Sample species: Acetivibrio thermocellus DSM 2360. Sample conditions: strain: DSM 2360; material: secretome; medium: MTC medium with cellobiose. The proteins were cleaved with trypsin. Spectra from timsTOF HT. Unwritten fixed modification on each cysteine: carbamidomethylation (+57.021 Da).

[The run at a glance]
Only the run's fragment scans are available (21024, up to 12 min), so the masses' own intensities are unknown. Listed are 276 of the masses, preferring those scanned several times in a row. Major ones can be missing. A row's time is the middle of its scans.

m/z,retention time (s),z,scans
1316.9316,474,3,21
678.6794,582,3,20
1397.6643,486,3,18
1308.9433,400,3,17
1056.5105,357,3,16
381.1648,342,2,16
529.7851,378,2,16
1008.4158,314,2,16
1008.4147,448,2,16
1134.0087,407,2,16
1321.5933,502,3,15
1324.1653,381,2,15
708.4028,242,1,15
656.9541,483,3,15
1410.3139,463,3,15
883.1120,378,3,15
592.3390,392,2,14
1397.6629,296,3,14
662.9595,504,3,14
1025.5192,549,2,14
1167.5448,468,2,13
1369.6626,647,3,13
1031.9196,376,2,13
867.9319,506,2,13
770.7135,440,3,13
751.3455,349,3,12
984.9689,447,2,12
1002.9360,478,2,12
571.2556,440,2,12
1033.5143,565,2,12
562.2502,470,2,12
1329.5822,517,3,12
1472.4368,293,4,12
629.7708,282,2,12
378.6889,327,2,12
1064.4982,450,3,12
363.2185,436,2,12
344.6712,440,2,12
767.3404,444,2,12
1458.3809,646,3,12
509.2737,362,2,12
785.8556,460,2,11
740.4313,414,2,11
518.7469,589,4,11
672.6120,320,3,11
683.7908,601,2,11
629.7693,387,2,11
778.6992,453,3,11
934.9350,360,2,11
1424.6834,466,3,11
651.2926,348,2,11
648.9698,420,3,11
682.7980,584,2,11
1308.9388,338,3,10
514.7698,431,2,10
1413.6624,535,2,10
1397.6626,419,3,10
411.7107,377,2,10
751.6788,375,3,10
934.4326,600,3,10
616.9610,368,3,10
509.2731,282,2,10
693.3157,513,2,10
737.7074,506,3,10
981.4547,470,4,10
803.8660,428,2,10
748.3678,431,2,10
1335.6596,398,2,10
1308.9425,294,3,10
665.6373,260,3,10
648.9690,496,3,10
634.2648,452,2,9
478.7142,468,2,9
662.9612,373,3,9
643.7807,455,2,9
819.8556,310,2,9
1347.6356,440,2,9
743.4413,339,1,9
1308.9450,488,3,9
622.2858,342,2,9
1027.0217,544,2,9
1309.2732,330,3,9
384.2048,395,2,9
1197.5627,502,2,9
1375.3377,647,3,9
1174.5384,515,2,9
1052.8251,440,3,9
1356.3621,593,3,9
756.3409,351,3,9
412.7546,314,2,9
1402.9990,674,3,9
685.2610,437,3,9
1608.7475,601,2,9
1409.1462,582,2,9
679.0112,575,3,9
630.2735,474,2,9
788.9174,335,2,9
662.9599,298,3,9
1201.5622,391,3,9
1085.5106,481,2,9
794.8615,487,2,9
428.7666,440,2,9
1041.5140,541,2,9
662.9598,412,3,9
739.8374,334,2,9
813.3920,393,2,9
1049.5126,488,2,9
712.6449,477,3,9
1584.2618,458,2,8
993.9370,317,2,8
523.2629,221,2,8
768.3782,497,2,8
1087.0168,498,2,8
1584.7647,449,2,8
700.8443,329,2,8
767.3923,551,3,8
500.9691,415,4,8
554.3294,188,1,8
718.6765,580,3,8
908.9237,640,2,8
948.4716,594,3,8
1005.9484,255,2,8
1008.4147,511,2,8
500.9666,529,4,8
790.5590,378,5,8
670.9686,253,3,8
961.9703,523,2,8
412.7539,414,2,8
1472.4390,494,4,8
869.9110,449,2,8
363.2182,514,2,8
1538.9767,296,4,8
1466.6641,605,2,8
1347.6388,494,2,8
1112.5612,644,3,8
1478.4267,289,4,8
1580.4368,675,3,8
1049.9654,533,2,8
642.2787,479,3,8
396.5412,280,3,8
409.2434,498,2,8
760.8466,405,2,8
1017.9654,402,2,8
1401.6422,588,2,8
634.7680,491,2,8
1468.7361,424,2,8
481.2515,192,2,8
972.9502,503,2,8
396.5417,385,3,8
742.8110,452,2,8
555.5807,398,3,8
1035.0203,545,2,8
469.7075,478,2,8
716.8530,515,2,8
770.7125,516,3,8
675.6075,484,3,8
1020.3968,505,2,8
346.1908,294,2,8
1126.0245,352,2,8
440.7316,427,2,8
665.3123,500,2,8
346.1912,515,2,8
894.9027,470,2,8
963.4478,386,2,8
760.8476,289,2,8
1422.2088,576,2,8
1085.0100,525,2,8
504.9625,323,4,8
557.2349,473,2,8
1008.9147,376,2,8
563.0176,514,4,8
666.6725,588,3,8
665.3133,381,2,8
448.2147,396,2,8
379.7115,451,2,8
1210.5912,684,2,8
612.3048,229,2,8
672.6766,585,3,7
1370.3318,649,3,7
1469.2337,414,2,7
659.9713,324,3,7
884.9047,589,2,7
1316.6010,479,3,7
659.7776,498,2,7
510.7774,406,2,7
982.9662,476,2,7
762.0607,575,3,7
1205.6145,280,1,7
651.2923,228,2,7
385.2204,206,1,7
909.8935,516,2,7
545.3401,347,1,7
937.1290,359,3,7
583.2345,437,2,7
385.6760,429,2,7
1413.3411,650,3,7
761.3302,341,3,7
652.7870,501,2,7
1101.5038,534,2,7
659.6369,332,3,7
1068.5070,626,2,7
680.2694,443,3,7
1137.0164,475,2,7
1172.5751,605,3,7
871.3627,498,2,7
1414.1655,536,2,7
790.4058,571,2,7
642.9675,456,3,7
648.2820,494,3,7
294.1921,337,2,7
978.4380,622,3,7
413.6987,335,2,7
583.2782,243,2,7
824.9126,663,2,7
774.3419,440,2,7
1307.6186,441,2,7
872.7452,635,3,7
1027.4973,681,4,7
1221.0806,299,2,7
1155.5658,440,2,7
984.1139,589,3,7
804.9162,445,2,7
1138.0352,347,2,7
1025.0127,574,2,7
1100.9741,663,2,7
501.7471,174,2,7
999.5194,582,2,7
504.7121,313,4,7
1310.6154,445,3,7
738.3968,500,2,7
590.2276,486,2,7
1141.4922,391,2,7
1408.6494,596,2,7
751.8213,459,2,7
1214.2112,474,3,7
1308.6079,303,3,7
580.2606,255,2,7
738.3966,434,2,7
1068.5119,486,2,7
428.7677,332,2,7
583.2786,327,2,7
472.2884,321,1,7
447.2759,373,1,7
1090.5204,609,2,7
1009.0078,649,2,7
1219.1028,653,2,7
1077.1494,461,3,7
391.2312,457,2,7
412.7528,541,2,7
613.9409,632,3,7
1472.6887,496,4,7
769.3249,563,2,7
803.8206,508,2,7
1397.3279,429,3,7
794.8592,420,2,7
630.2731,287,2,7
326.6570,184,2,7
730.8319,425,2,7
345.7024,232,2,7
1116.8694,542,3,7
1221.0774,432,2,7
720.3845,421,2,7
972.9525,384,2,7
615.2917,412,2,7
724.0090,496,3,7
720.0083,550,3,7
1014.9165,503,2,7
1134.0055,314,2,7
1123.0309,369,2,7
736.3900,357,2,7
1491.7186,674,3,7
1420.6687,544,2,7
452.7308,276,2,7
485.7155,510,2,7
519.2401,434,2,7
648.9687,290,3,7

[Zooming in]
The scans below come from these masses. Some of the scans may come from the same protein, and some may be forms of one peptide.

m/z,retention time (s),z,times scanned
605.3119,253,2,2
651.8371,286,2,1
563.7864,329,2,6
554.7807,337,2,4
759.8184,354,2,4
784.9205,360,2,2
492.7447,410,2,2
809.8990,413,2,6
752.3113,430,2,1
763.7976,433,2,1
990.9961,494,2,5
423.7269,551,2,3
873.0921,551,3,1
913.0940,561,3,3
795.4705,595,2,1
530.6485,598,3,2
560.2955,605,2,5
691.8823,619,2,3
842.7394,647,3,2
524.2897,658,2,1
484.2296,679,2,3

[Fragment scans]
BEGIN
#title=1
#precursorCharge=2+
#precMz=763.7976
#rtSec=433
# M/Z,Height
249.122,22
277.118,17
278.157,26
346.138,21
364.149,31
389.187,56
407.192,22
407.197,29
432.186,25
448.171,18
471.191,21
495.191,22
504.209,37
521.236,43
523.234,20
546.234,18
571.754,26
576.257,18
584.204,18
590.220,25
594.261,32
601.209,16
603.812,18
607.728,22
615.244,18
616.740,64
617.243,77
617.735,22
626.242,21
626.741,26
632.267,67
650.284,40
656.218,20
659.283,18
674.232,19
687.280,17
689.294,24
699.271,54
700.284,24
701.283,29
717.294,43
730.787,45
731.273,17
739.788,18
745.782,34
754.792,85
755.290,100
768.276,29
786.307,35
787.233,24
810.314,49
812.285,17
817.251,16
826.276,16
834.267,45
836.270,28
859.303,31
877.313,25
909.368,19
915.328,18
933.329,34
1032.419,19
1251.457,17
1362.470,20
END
Candidate sequences: no confident match

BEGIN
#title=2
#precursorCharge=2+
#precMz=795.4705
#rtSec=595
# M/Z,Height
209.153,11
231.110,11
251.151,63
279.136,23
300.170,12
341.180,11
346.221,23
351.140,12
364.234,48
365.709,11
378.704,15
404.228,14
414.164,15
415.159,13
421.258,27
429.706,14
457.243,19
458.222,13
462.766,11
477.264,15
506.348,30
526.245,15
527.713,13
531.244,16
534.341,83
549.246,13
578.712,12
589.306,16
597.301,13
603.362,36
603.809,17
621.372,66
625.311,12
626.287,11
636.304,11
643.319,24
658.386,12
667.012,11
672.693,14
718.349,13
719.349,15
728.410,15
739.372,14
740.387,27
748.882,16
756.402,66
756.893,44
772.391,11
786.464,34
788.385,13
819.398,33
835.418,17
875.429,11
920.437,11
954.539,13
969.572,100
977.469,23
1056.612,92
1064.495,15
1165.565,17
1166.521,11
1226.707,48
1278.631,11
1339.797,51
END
Candidate sequences: {"HLLGISPLTGEALLR": 0.90}
Protein: Endo-1,4-beta-xylanase Z (xynZ, P10478)
Peak identities: 251.151 b(2), 346.221 b(3)-H2O, 364.234 b(3), 421.258 b(4), 506.348 a(5), 534.341 b(5), 603.362 b(6)-H2O, 621.372 b(6), 658.386 y(6), 786.464 precursor-H2O++, 969.572 y(9), 1056.612 y(10), 1226.707 y(12), 1339.797 y(13)

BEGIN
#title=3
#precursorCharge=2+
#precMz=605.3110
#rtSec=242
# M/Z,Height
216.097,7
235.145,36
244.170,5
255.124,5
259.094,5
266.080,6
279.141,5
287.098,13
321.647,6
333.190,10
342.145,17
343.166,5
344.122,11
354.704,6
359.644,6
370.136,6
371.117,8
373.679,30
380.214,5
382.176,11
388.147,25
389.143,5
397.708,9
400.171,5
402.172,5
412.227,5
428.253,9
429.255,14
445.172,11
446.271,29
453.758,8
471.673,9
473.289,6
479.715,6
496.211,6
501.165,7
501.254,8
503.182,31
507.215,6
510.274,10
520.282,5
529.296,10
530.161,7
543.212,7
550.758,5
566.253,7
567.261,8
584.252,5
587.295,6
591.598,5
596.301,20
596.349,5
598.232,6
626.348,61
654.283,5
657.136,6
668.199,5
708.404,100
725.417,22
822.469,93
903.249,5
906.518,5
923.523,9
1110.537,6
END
Candidate sequences: {"DGNTPVPTPSPK": 0.99}
Protein: Endo-1,4-beta-xylanase Z (xynZ, P10478)
Peak identities: 216.097 NT internal, 244.170 y(2), 287.098 b(3), 354.704 y(7)-NH3++, 370.136 b(4)-H2O, 371.117 b(4)-NH3, 388.147 b(4), 428.253 y(4), 453.758 y(9)-NH3++, 510.274 y(10)-H2O++, 529.296 y(5), 566.253 b(6)-H2O, 596.301 precursor-H2O++, 626.348 y(6), 708.404 y(7)-NH3, 725.417 y(7), 822.469 y(8), 923.523 y(9)

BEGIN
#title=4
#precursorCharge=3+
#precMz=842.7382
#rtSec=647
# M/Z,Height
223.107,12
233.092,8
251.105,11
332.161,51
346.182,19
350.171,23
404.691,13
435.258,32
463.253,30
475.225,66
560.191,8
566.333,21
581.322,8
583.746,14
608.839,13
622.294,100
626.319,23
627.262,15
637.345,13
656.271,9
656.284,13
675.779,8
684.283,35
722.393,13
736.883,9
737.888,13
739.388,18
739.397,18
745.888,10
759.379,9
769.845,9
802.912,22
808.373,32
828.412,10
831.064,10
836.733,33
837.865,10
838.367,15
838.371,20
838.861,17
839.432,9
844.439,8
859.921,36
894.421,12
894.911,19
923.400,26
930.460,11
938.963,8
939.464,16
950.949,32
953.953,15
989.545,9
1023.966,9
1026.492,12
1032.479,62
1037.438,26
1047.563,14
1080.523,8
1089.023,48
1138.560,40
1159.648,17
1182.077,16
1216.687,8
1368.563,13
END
Candidate sequences: {"YSVLYLLHGIGGSENDWFEGGGR": 0.99}
Protein: Endo-1,4-beta-xylanase Z (xynZ, P10478)
Peak identities: 223.107 a(2), 233.092 b(2)-H2O, 251.105 b(2), 332.161 b(3)-H2O, 346.182 y(4), 350.171 b(3), 404.691 y(7)++, 435.258 a(4), 463.253 b(4), 475.225 y(5), 583.746 y(10)++, 608.839 b(11)++, 622.294 y(6), 626.319 b(5), 627.262 y(11)++, 637.345 b(12)++, 684.283 y(13)++, 739.397 b(6), 808.373 y(7), 836.733 precursor-H2O+++, 837.865 y(16)++, 838.367 y(16)++ isotope, 838.371 y(16)++ isotope, 838.861 y(16)++ 2nd isotope, 859.921 b(16)++, 923.400 y(8), 950.949 y(18)++, 989.545 b(8), 1023.966 y(19)-NH3++, 1026.492 b(18)++, 1032.479 y(19)++, 1037.438 y(9), 1089.023 y(20)++, 1138.560 y(21)++, 1159.648 b(10), 1182.077 y(22)++

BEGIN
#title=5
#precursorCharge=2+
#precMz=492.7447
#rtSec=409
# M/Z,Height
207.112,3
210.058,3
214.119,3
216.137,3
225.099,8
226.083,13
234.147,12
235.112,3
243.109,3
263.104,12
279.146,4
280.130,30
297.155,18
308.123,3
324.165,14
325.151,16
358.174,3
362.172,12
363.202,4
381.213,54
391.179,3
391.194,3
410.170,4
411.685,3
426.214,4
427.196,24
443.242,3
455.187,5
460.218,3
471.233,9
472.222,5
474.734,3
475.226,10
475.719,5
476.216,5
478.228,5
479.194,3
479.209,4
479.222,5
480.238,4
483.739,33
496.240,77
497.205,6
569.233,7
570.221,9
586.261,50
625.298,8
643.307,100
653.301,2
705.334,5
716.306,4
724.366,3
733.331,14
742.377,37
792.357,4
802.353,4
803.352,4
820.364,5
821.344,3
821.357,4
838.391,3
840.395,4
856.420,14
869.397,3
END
Candidate sequences: {"QNVFDFSK": 0.99}
Protein: Endo-1,4-beta-xylanase Z (xynZ, P10478)
Peak identities: 214.119 NV internal, 216.137 y(2)-H2O, 225.099 b(2)-H2O, 226.083 b(2)-NH3, 234.147 y(2), 243.109 b(2), 263.104 FD internal, 324.165 b(3)-H2O, 325.151 b(3)-NH3, 362.172 VFD internal, 363.202 y(3)-H2O, 381.213 y(3), 410.170 FDF internal, 471.233 b(4)-H2O, 472.222 b(4)-NH3, 476.216 NVFD internal, 478.228 y(4)-H2O, 479.209 y(4)-NH3, 483.739 precursor-H2O++, 496.240 y(4), 497.205 FDFS internal, 586.261 b(5)-H2O, 625.298 y(5)-H2O, 643.307 y(5), 724.366 y(6)-H2O, 733.331 b(6)-H2O, 742.377 y(6), 820.364 b(7)-H2O, 821.344 b(7)-NH3, 856.420 y(7)

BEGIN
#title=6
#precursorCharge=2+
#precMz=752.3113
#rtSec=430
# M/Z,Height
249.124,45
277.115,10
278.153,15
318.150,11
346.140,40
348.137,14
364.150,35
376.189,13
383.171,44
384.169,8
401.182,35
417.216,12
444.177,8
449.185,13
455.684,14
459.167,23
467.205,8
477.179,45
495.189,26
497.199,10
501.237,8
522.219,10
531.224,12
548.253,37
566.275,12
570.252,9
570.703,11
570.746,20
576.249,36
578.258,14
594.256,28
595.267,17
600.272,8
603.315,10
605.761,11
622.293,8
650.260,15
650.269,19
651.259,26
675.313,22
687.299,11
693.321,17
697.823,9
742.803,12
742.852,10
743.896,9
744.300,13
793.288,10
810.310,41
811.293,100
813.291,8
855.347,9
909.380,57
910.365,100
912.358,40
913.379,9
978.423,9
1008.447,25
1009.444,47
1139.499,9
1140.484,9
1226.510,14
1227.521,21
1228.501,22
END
Candidate sequences: {"EFSMVVCEN[Deamidated]EMK": 0.95}
Protein: Endo-1,4-beta-xylanase Z (xynZ, P10478)
Peak identities: 249.124 a(2), 277.115 b(2), 278.153 y(2), 318.150 SMV internal, 346.140 b(3)-H2O, 364.150 b(3), 417.216 SMVV internal, 455.684 y(7)++, 477.179 b(4)-H2O, 495.189 b(4), 522.219 y(4), 570.746 y(9)++, 576.249 b(5)-H2O, 594.256 b(5), 651.259 y(5), 675.313 b(6)-H2O, 693.321 b(6), 793.288 y(6)-H2O, 811.293 y(6), 910.365 y(7), 1009.444 y(8), 1140.484 y(9), 1227.521 y(10)

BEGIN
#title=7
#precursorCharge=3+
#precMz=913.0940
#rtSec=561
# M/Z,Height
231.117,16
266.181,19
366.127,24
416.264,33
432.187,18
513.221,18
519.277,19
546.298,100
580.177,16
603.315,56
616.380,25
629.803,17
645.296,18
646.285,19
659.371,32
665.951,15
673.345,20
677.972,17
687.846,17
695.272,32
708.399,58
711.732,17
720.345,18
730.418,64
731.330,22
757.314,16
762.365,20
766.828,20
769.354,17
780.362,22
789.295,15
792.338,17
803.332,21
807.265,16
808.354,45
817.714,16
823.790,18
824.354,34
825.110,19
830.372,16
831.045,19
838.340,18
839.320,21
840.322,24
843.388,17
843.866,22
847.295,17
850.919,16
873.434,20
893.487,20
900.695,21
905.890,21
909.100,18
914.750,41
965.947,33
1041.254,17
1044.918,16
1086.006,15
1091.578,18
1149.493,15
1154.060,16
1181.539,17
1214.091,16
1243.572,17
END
Candidate sequences: {"IGTCVNYPFYN[Deamidated]NSDPTYNSILQR": 0.35, "IGTCVNYPFYNN[Deamidated]SDPTYNSILQR": 0.30, "IGTCVNYPFYNNSDPTYNSILQR picked at isotope +1": 0.20, "something else": 0.15}
Protein: Endo-1,4-beta-xylanase Z (xynZ, P10478)
Peak identities for the leading candidate: 416.264 y(3), 432.187 b(4), 546.298 y(9)++, 616.380 y(5), 645.296 b(6), 730.418 y(6), 808.354 b(7), 843.388 y(14)++, 893.487 y(7), 1091.578 y(9)

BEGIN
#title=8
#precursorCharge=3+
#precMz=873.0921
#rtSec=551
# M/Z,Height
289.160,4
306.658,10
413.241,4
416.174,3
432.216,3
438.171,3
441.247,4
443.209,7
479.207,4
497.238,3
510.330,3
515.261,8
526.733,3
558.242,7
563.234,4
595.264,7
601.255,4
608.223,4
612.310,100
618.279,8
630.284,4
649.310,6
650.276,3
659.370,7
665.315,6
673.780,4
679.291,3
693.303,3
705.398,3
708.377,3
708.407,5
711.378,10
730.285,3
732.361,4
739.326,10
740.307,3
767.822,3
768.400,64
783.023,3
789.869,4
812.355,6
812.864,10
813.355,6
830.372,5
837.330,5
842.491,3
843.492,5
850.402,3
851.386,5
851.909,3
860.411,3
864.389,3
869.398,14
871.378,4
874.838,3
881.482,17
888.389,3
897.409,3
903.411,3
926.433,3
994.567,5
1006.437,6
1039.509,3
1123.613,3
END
Candidate sequences: {"IEAEDYDGINSSSIEIIGVPPEGGR": 0.90}
Protein: Endo-1,4-beta-xylanase Z (xynZ, P10478)
Peak identities: 289.160 y(3), 306.658 y(6)++, 413.241 EIIG internal, 441.247 y(9)++, 443.209 b(4), 515.261 y(5), 558.242 b(5), 612.310 y(6), 711.378 y(7), 768.400 y(8), 881.482 y(9), 994.567 y(10), 1006.437 b(9), 1123.613 y(11)

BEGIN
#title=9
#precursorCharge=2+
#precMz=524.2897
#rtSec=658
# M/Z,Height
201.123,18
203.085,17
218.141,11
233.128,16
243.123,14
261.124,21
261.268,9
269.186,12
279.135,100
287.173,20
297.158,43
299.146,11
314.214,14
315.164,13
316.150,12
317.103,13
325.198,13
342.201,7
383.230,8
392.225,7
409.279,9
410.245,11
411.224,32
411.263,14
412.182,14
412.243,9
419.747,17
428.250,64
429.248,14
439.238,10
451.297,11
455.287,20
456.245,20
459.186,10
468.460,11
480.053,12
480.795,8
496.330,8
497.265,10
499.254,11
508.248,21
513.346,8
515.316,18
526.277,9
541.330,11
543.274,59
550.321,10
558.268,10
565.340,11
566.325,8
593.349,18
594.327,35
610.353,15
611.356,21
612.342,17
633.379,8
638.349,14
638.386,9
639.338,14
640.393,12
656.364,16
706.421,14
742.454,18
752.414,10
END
Candidate sequences: {"DLLNSLIPY": 0.98}
Protein: Endo-1,4-beta-xylanase Z (xynZ, P10478)
Peak identities: 201.123 a(2), 261.124 y(2)-H2O, 279.135 y(2), 297.158 LNS-H2O internal, 315.164 LNS internal, 342.201 b(3), 392.225 y(3), 411.263 SLIP internal, 428.250 a(4), 456.245 b(4), 543.274 b(5), 638.349 b(6)-H2O, 639.338 b(6)-NH3, 656.364 b(6), 752.414 b(7)-NH3

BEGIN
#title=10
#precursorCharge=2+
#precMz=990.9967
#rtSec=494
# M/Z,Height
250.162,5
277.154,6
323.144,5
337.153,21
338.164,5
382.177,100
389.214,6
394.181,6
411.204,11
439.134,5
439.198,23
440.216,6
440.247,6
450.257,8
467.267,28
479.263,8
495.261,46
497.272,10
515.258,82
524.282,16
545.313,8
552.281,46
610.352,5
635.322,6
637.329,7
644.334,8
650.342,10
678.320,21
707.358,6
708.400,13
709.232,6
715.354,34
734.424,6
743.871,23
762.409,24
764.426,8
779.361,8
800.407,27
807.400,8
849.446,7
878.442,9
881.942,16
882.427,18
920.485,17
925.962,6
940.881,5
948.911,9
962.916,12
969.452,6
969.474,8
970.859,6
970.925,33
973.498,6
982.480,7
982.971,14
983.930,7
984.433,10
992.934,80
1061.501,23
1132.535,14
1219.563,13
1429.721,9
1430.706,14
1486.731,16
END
Candidate sequences: {"FAYIGPISAAPNTYPNER": 0.99}
Protein: Endo-1,4-beta-xylanase Z (xynZ, P10478)
Peak identities: 277.154 YI internal, 382.177 b(3), 440.247 PISAA internal, 467.267 a(4), 495.261 b(4), 515.258 y(4), 552.281 b(5), 678.320 y(5), 715.354 y(13)++, 734.424 a(7), 743.871 y(14)++, 762.409 b(7), 779.361 y(6), 800.407 y(15)++, 849.446 b(8), 881.942 y(16)++, 920.485 b(9), 973.498 b(10)-H2O, 982.480 precursor-NH3++, 1061.501 y(9), 1132.535 y(10), 1219.563 y(11), 1429.721 y(13), 1486.731 y(14)

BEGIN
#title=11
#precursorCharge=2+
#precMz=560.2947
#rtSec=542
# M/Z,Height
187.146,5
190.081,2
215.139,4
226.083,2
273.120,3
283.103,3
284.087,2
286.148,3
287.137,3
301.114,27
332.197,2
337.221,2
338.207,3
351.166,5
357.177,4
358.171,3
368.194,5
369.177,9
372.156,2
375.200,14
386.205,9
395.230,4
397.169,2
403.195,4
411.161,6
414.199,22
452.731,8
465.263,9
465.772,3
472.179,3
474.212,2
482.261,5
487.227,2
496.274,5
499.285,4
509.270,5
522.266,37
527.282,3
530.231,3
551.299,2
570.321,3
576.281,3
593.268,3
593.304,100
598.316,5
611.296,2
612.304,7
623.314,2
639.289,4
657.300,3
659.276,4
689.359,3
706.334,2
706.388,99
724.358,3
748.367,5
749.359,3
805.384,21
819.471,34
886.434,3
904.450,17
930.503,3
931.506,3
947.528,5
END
Candidate sequences: {"GDQLLAFAER": 0.99}
Protein: Endo-1,4-beta-xylanase Z (xynZ, P10478)
Peak identities: 273.120 a(3), 283.103 b(3)-H2O, 284.087 b(3)-NH3, 286.148 y(2)-H2O, 287.137 y(2)-NH3, 301.114 b(3), 332.197 LAF internal, 357.177 DQL internal, 358.171 y(3)-NH3, 375.200 y(3), 386.205 a(4), 397.169 b(4)-NH3, 414.199 b(4), 465.263 y(8)-H2O++, 499.285 a(5), 509.270 b(5)-H2O, 522.266 y(4), 527.282 b(5), 570.321 a(6), 576.281 y(5)-NH3, 593.304 y(5), 598.316 b(6), 689.359 y(6)-NH3, 706.388 y(6), 819.471 y(7), 930.503 y(8)-NH3, 931.506 y(8)-NH3 isotope, 947.528 y(8)

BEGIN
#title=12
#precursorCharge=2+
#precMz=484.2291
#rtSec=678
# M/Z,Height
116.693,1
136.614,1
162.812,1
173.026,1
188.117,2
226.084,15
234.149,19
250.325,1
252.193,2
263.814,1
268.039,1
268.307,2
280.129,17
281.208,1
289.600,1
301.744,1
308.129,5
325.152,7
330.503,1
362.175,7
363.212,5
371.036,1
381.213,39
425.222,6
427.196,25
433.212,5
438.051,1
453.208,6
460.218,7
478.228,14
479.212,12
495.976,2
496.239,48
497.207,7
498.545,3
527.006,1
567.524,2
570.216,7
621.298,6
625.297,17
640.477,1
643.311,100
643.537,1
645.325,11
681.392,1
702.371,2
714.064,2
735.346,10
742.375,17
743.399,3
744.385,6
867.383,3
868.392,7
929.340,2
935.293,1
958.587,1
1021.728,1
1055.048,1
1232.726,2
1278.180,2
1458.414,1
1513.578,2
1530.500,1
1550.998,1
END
Against scan 5, this peptide measures about 17.03 Da lighter. The peaks in common include that scan's y(2), y(3), y(4), y(5) and y(6). Moved by the same mass: scan 5's b(2) to 226.084.
Candidate sequences: {"[Gln->pyro-Glu]-QNVFDFSK": 0.99}
Protein: Endo-1,4-beta-xylanase Z (xynZ, P10478)
Peak identities: 226.084 b(2), 234.149 y(2), 308.129 b(3)-NH3, 325.152 b(3), 362.175 VFD internal, 381.213 y(3), 478.228 y(4)-H2O, 479.212 y(4)-NH3, 496.239 y(4), 497.207 FDFS internal, 570.216 b(5)-NH3, 625.297 y(5)-H2O, 643.311 y(5), 742.375 y(6)

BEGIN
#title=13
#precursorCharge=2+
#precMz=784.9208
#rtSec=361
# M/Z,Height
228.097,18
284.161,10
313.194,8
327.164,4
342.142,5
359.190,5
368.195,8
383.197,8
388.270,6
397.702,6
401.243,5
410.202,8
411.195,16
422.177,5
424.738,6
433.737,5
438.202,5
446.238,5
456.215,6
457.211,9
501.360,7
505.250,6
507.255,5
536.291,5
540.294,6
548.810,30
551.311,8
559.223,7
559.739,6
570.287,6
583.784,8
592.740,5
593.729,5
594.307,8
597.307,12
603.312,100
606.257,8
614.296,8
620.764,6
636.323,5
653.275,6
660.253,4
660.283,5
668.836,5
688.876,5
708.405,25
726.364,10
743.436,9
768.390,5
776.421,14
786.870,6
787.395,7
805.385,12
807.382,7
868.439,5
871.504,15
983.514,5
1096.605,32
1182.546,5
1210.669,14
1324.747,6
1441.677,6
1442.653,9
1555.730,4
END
Candidate sequences: {"SGTLNPQQNEIIVR": 0.90}
Protein: ABC-type uncharacterized transport system (Cthe_2708, A3DIX8)
Peak identities: 228.097 b(3)-H2O, 359.190 b(4), 456.215 b(5)-NH3, 540.294 y(9)-NH3++, 548.810 y(9)++, 570.287 b(6), 597.307 y(10)-NH3++, 743.436 y(6), 776.421 precursor-NH3++, 871.504 y(7), 1096.605 y(9), 1210.669 y(10)

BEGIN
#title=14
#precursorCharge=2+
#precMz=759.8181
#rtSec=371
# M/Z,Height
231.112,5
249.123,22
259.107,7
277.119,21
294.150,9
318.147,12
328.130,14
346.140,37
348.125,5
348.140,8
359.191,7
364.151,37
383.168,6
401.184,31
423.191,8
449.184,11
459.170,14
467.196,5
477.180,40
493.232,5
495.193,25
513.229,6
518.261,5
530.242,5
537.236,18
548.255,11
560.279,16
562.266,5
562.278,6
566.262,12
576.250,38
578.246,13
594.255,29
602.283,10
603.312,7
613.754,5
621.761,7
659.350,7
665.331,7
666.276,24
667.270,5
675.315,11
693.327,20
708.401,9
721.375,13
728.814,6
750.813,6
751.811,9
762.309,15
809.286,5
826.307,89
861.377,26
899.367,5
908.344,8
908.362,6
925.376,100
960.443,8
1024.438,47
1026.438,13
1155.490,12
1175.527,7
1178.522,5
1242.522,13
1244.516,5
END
Against scan 6, the neutral mass is about 15.01 Da heavier. Recurring here: scan 6's b(2), b(3), b(4), b(5) and b(6). Moved by the same mass: scan 6's y(4) to 537.236, y(5) to 666.276, y(6) to 826.307, y(7) to 925.376, y(8) to 1024.438.
Candidate sequences: {"EFSMVVCENEM[Oxidation]K": 0.99}
Protein: Endo-1,4-beta-xylanase Z (xynZ, P10478)
Peak identities: 249.123 a(2), 259.107 b(2)-H2O, 277.119 b(2), 294.150 y(2), 318.147 SMV internal, 346.140 b(3)-H2O, 359.191 y(3)-CH4SO, 364.151 b(3), 423.191 y(3), 467.196 a(4), 477.180 b(4)-H2O, 495.193 b(4), 537.236 y(4), 566.262 a(5), 576.250 b(5)-H2O, 578.246 y(9)++, 594.255 b(5), 621.761 y(10)++, 665.331 a(6), 666.276 y(5), 675.315 b(6)-H2O, 693.327 b(6), 750.813 precursor-H2O++, 762.309 y(6)-CH4SO, 809.286 y(6)-NH3, 826.307 y(6), 861.377 y(7)-CH4SO, 908.344 y(7)-NH3, 925.376 y(7), 960.443 y(8)-CH4SO, 1024.438 y(8), 1155.490 y(9), 1178.522 y(10)-CH4SO, 1242.522 y(10)

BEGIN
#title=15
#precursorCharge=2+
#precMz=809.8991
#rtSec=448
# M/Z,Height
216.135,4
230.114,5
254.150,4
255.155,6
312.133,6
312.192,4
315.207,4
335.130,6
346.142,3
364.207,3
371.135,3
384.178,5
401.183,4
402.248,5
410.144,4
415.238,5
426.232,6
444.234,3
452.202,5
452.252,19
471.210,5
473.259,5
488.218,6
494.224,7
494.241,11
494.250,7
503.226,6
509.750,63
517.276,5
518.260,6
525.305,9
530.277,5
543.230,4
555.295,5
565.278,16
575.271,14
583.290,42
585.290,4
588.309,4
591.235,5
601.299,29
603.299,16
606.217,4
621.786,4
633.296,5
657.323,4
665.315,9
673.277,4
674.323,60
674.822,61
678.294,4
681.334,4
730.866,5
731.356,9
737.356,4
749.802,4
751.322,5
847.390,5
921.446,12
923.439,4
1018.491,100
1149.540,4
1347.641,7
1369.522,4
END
Candidate sequences: {"ASLPTMPPSGYDQVR": 0.99}
Protein: Endo-1,4-beta-xylanase Z (xynZ, P10478)
Peak identities: 254.150 b(3)-H2O, 312.192 LPT internal, 402.248 y(3), 452.252 b(5)-H2O, 509.750 y(9)++, 517.276 y(4), 575.271 y(10)++, 583.290 b(6)-H2O, 601.299 b(6), 665.315 y(12)-H2O++, 674.323 y(12)++, 674.822 y(12)++ isotope, 730.866 y(13)++, 737.356 y(6), 921.446 y(8), 1018.491 y(9), 1149.540 y(10), 1347.641 y(12)

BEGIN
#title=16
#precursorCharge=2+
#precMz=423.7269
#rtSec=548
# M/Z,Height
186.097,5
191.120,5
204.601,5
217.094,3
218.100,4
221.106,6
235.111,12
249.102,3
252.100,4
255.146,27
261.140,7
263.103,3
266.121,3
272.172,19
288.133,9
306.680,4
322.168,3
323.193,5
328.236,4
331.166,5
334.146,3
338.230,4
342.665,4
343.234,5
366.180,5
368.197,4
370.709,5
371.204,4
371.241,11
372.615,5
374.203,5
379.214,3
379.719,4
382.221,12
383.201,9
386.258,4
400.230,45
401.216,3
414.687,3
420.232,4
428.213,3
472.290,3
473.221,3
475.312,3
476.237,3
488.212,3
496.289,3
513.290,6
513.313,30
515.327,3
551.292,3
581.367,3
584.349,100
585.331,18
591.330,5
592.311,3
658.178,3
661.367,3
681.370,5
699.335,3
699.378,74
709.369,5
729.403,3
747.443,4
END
Candidate sequences: {"FDALQPR": 0.99}
Protein: Endo-1,4-beta-xylanase Z (xynZ, P10478)
Peak identities: 235.111 a(2), 255.146 y(2)-NH3, 263.103 b(2), 272.172 y(2), 334.146 b(3), 382.221 y(3)-H2O, 383.201 y(3)-NH3, 400.230 y(3), 428.213 DALQ internal, 496.289 y(4)-NH3, 513.313 y(4), 584.349 y(5), 681.370 y(6)-H2O, 699.378 y(6)

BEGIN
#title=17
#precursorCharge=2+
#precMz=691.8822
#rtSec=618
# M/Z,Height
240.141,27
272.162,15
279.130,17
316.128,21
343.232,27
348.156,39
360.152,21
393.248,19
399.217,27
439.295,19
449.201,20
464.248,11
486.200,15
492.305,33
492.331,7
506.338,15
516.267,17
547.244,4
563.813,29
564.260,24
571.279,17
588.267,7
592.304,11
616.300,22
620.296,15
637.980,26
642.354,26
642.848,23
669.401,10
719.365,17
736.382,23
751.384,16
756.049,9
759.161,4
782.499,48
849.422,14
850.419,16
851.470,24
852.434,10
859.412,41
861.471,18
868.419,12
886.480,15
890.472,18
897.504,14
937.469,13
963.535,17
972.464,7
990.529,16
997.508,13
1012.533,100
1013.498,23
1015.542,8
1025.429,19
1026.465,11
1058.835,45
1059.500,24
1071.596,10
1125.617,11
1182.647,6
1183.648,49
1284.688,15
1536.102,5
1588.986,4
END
Candidate sequences: {"VTGIN[Deamidated]DLYLVFK": 0.99}
Protein: Endo-1,4-beta-xylanase Z (xynZ, P10478)
Peak identities: 272.162 TGI internal, 393.248 y(3), 506.338 y(4), 642.354 y(11)++, 669.401 y(5), 782.499 y(6), 859.412 b(8)-H2O, 897.504 y(7), 990.529 b(9), 1012.533 y(8), 1071.596 b(10)-H2O, 1125.617 y(9), 1182.647 y(10)

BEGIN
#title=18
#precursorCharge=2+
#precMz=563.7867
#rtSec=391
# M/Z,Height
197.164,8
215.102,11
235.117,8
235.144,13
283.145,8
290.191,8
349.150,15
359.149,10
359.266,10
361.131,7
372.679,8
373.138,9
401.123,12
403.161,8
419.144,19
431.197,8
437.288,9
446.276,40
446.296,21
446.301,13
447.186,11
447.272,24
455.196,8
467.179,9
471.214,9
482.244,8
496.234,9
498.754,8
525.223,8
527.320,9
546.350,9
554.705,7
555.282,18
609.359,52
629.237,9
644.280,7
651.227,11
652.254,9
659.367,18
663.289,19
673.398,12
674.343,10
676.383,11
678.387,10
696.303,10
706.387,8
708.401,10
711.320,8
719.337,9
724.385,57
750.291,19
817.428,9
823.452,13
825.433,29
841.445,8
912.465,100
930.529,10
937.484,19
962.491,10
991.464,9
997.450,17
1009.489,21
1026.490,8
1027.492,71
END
Candidate sequences: {"VDSTDYSVLK": 0.99}
Protein: Endo-1,4-beta-xylanase Z (xynZ, P10478)
Peak identities: 215.102 b(2), 359.266 y(3), 446.296 y(4), 467.179 STDY internal, 609.359 y(5), 724.385 y(6), 750.291 b(7)-H2O, 825.433 y(7), 912.465 y(8), 1009.489 y(9)-H2O, 1027.492 y(9)

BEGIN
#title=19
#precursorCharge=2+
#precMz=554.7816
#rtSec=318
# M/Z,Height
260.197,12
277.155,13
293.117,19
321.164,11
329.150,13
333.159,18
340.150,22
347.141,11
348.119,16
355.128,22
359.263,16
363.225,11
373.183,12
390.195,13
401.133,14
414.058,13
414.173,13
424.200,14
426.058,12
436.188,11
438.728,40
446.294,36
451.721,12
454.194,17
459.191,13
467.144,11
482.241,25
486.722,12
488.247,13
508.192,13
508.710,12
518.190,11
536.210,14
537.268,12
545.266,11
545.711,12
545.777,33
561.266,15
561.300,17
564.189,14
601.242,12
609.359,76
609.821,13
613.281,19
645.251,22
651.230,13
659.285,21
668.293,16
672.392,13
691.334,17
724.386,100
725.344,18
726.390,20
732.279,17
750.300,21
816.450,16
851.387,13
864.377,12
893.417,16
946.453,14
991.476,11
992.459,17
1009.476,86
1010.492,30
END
Candidate sequences: {"VDST[Dehydrated]DYSVLK": 0.40, "VDS[Dehydrated]TDYSVLK": 0.35, "VD[Dehydrated]STDYSVLK": 0.15}
Protein: Endo-1,4-beta-xylanase Z (xynZ, P10478)
Peak identities for the leading candidate: 260.197 y(2), 359.263 y(3), 438.728 y(8)-H2O++, 446.294 y(4), 545.777 precursor-H2O++, 609.359 y(5), 645.251 b(6)-H2O, 724.386 y(6), 732.279 b(7)-H2O, 750.300 b(7), 991.476 y(9)-H2O, 992.459 y(9)-NH3, 1009.476 y(9)

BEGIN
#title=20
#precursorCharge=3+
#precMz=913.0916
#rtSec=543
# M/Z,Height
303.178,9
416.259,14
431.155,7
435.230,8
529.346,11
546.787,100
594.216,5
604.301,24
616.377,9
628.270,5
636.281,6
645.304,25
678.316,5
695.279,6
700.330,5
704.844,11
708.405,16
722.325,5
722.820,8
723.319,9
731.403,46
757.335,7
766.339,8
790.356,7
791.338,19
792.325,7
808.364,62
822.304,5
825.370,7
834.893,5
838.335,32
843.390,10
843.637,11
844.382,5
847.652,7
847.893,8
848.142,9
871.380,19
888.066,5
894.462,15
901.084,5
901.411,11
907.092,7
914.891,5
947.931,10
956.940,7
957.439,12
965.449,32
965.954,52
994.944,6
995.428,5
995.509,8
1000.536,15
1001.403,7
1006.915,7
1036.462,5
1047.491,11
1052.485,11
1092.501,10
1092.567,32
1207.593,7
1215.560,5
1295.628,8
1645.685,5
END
Candidate sequences: {"IGTCVNYPFYNNSDPTYN[Deamidated]SILQR": 0.99}
Protein: Endo-1,4-beta-xylanase Z (xynZ, P10478)
Peak identities: 303.178 y(2), 416.259 y(3), 431.155 NNSD internal, 529.346 y(4), 546.787 y(9)++, 604.301 y(10)++, 616.377 y(5), 628.270 b(6)-NH3, 636.281 PFYNN internal, 645.304 b(6), 704.844 y(12)++, 731.403 y(6), 790.356 b(7)-H2O, 791.338 b(7)-NH3, 808.364 b(7), 843.390 y(14)++, 894.462 y(7), 907.092 precursor-H2O+++, 956.940 y(16)-NH3++, 957.439 y(16)-NH3++ isotope, 965.449 y(16)++, 965.954 y(16)++ isotope, 995.509 y(8), 1052.485 b(9), 1092.567 y(9), 1207.593 y(10), 1215.560 b(10), 1645.685 b(14)

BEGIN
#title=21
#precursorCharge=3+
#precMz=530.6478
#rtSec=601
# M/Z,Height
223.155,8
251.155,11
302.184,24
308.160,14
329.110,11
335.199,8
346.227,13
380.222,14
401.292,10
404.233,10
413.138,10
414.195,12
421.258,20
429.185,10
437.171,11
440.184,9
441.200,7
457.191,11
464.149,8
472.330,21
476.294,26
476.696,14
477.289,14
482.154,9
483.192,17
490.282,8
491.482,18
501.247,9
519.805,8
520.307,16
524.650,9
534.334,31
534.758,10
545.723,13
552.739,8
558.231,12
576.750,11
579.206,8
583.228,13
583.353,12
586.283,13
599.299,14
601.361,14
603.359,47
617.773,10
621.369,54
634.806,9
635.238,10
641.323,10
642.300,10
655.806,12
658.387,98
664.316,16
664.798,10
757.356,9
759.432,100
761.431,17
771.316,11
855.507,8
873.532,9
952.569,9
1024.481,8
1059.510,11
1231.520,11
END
Same neutral mass as scan 2, in a different charge state and at about the same time. Shared peaks include that scan's b(2), b(4), b(5), b(6) and y(6).
Candidate sequences: {"HLLGISPLTGEALLR": 0.99}
Protein: Endo-1,4-beta-xylanase Z (xynZ, P10478)
Peak identities: 223.155 a(2), 251.155 b(2), 302.184 b(6)-H2O++, 346.227 b(3)-H2O, 380.222 y(7)++, 401.292 y(3), 421.258 b(4), 472.330 y(4), 476.294 y(9)-H2O++, 519.805 y(10)-H2O++, 524.650 precursor-H2O+++, 534.334 b(5), 583.353 y(5)-H2O, 601.361 y(5), 603.359 b(6)-H2O, 621.369 b(6), 658.387 y(6), 759.432 y(7), 855.507 y(8)-NH3

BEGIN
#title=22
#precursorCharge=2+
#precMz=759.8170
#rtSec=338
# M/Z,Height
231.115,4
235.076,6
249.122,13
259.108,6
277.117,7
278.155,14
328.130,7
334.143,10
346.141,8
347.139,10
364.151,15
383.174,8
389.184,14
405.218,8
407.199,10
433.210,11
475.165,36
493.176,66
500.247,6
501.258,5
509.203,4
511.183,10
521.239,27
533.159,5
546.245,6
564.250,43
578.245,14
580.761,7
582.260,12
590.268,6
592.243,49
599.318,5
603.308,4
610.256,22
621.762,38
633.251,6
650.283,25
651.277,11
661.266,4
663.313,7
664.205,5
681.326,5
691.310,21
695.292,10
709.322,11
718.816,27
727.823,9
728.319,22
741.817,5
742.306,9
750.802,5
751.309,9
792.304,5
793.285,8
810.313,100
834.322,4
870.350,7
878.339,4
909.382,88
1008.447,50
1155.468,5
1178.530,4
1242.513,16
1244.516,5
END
The same precursor as scan 14. A modification may sit on another residue here, which would move the fragments between the two sites. The peaks in common include scan 14's b(2), b(3), y(9), y(9)++, y(10) and y(10)++.
Candidate sequences: {"EFSM[Oxidation]VVCENEMK": 0.99}
Protein: Endo-1,4-beta-xylanase Z (xynZ, P10478)
Peak identities: 235.076 SM[Oxidation] internal, 249.122 a(2), 259.108 b(2)-H2O, 277.117 b(2), 278.155 y(2), 334.143 SM[Oxidation]V internal, 346.141 b(3)-H2O, 364.151 b(3), 389.184 y(3)-H2O, 407.199 y(3), 433.210 SM[Oxidation]VV internal, 493.176 b(4)-H2O, 511.183 b(4), 521.239 y(4), 546.245 y(9)-CH4SO++, 578.245 y(9)++, 582.260 a(5), 592.243 b(5)-H2O, 610.256 b(5), 621.762 y(10)++, 633.251 y(5)-NH3, 650.283 y(5), 681.326 a(6), 691.310 b(6)-H2O, 695.292 y(11)++, 709.322 b(6), 727.823 precursor-CH4SO++, 750.802 precursor-H2O++, 751.309 precursor-NH3++, 792.304 y(6)-H2O, 793.285 y(6)-NH3, 810.313 y(6), 909.382 y(7), 1008.447 y(8), 1155.468 y(9), 1242.513 y(10)

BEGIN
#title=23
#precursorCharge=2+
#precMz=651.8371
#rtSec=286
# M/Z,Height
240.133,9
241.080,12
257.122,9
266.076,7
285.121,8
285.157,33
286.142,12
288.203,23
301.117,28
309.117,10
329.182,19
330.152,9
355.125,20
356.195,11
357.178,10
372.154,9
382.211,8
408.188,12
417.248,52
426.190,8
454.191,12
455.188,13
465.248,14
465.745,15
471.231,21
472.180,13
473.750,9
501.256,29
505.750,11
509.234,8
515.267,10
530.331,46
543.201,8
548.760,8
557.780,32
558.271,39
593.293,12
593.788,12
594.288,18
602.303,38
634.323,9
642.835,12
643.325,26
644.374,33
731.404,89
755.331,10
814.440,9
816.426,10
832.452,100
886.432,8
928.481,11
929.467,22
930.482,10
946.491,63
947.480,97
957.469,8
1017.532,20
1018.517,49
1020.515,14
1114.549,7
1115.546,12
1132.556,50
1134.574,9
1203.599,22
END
Candidate sequences: {"VAN[Deamidated]ANTSNIELR": 0.70, "VANAN[Deamidated]TSNIELR": 0.25}
Protein: Endo-1,4-beta-xylanase Z (xynZ, P10478)
Peak identities for the leading candidate: 286.142 b(3), 288.203 y(2), 301.117 N[Deamidated]AN internal, 329.182 a(4), 357.178 b(4), 372.154 AN[Deamidated]AN internal, 417.248 y(3), 454.191 b(5)-NH3, 473.750 y(8)++, 530.331 y(4), 557.780 y(10)-H2O++, 558.271 y(10)-NH3++, 593.293 y(11)-H2O++, 593.788 y(11)-NH3++, 594.288 y(11)-NH3++ isotope, 602.303 y(11)++, 642.835 precursor-H2O++, 643.325 precursor-NH3++, 644.374 y(5), 731.404 y(6), 755.331 b(8)-H2O, 814.440 y(7)-H2O, 832.452 y(7), 886.432 b(9), 928.481 y(8)-H2O, 929.467 y(8)-NH3, 946.491 y(8), 1017.532 y(9), 1114.549 y(10)-H2O, 1115.546 y(10)-NH3, 1132.556 y(10), 1203.599 y(11)

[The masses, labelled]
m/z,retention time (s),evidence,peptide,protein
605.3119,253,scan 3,DGNTPVPTPSPK,xynZ
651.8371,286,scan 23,VAN[Deamidated]ANTSNIELR (site uncertain),xynZ
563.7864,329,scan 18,VDSTDYSVLK,xynZ
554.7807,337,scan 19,VDST[Dehydrated]DYSVLK (site uncertain),xynZ
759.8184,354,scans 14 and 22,EFSM[Oxidation]VVCENEMK,xynZ
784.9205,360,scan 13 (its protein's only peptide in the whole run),SGTLNPQQNEIIVR,ABC-type uncharacterized transport system (A3DIX8) (rests on one peptide)
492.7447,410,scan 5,QNVFDFSK,xynZ
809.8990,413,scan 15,ASLPTMPPSGYDQVR,xynZ
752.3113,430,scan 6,EFSMVVCEN[Deamidated]EMK,xynZ
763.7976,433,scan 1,unknown,-
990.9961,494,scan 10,FAYIGPISAAPNTYPNER,xynZ
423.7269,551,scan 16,FDALQPR,xynZ
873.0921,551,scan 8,IEAEDYDGINSSSIEIIGVPPEGGR,xynZ
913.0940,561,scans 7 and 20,IGTCVNYPFYNNSDPTYN[Deamidated]SILQR,xynZ
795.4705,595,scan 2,HLLGISPLTGEALLR,xynZ
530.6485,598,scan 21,HLLGISPLTGEALLR,xynZ
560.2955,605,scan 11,GDQLLAFAER,xynZ
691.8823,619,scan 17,VTGIN[Deamidated]DLYLVFK,xynZ
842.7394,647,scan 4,YSVLYLLHGIGGSENDWFEGGGR,xynZ
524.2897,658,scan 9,DLLNSLIPY,xynZ
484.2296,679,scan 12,[Gln->pyro-Glu]-QNVFDFSK,xynZ

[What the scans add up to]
- Scans 2, 3, 4, 5, 6, 7, 8, 9, 10, 11, 12, 14, 15, 16, 17, 18, 19, 20, 21, 22 and 23: 15 peptides of Endo-1,4-beta-xylanase Z (xynZ, P10478). These scans cover residues 29-43, 81-103, 144-152, 189-206, 284-295, 301-325, 354-365, 398-409, 448-462, 471-480 and 529-588 of its 837 residues.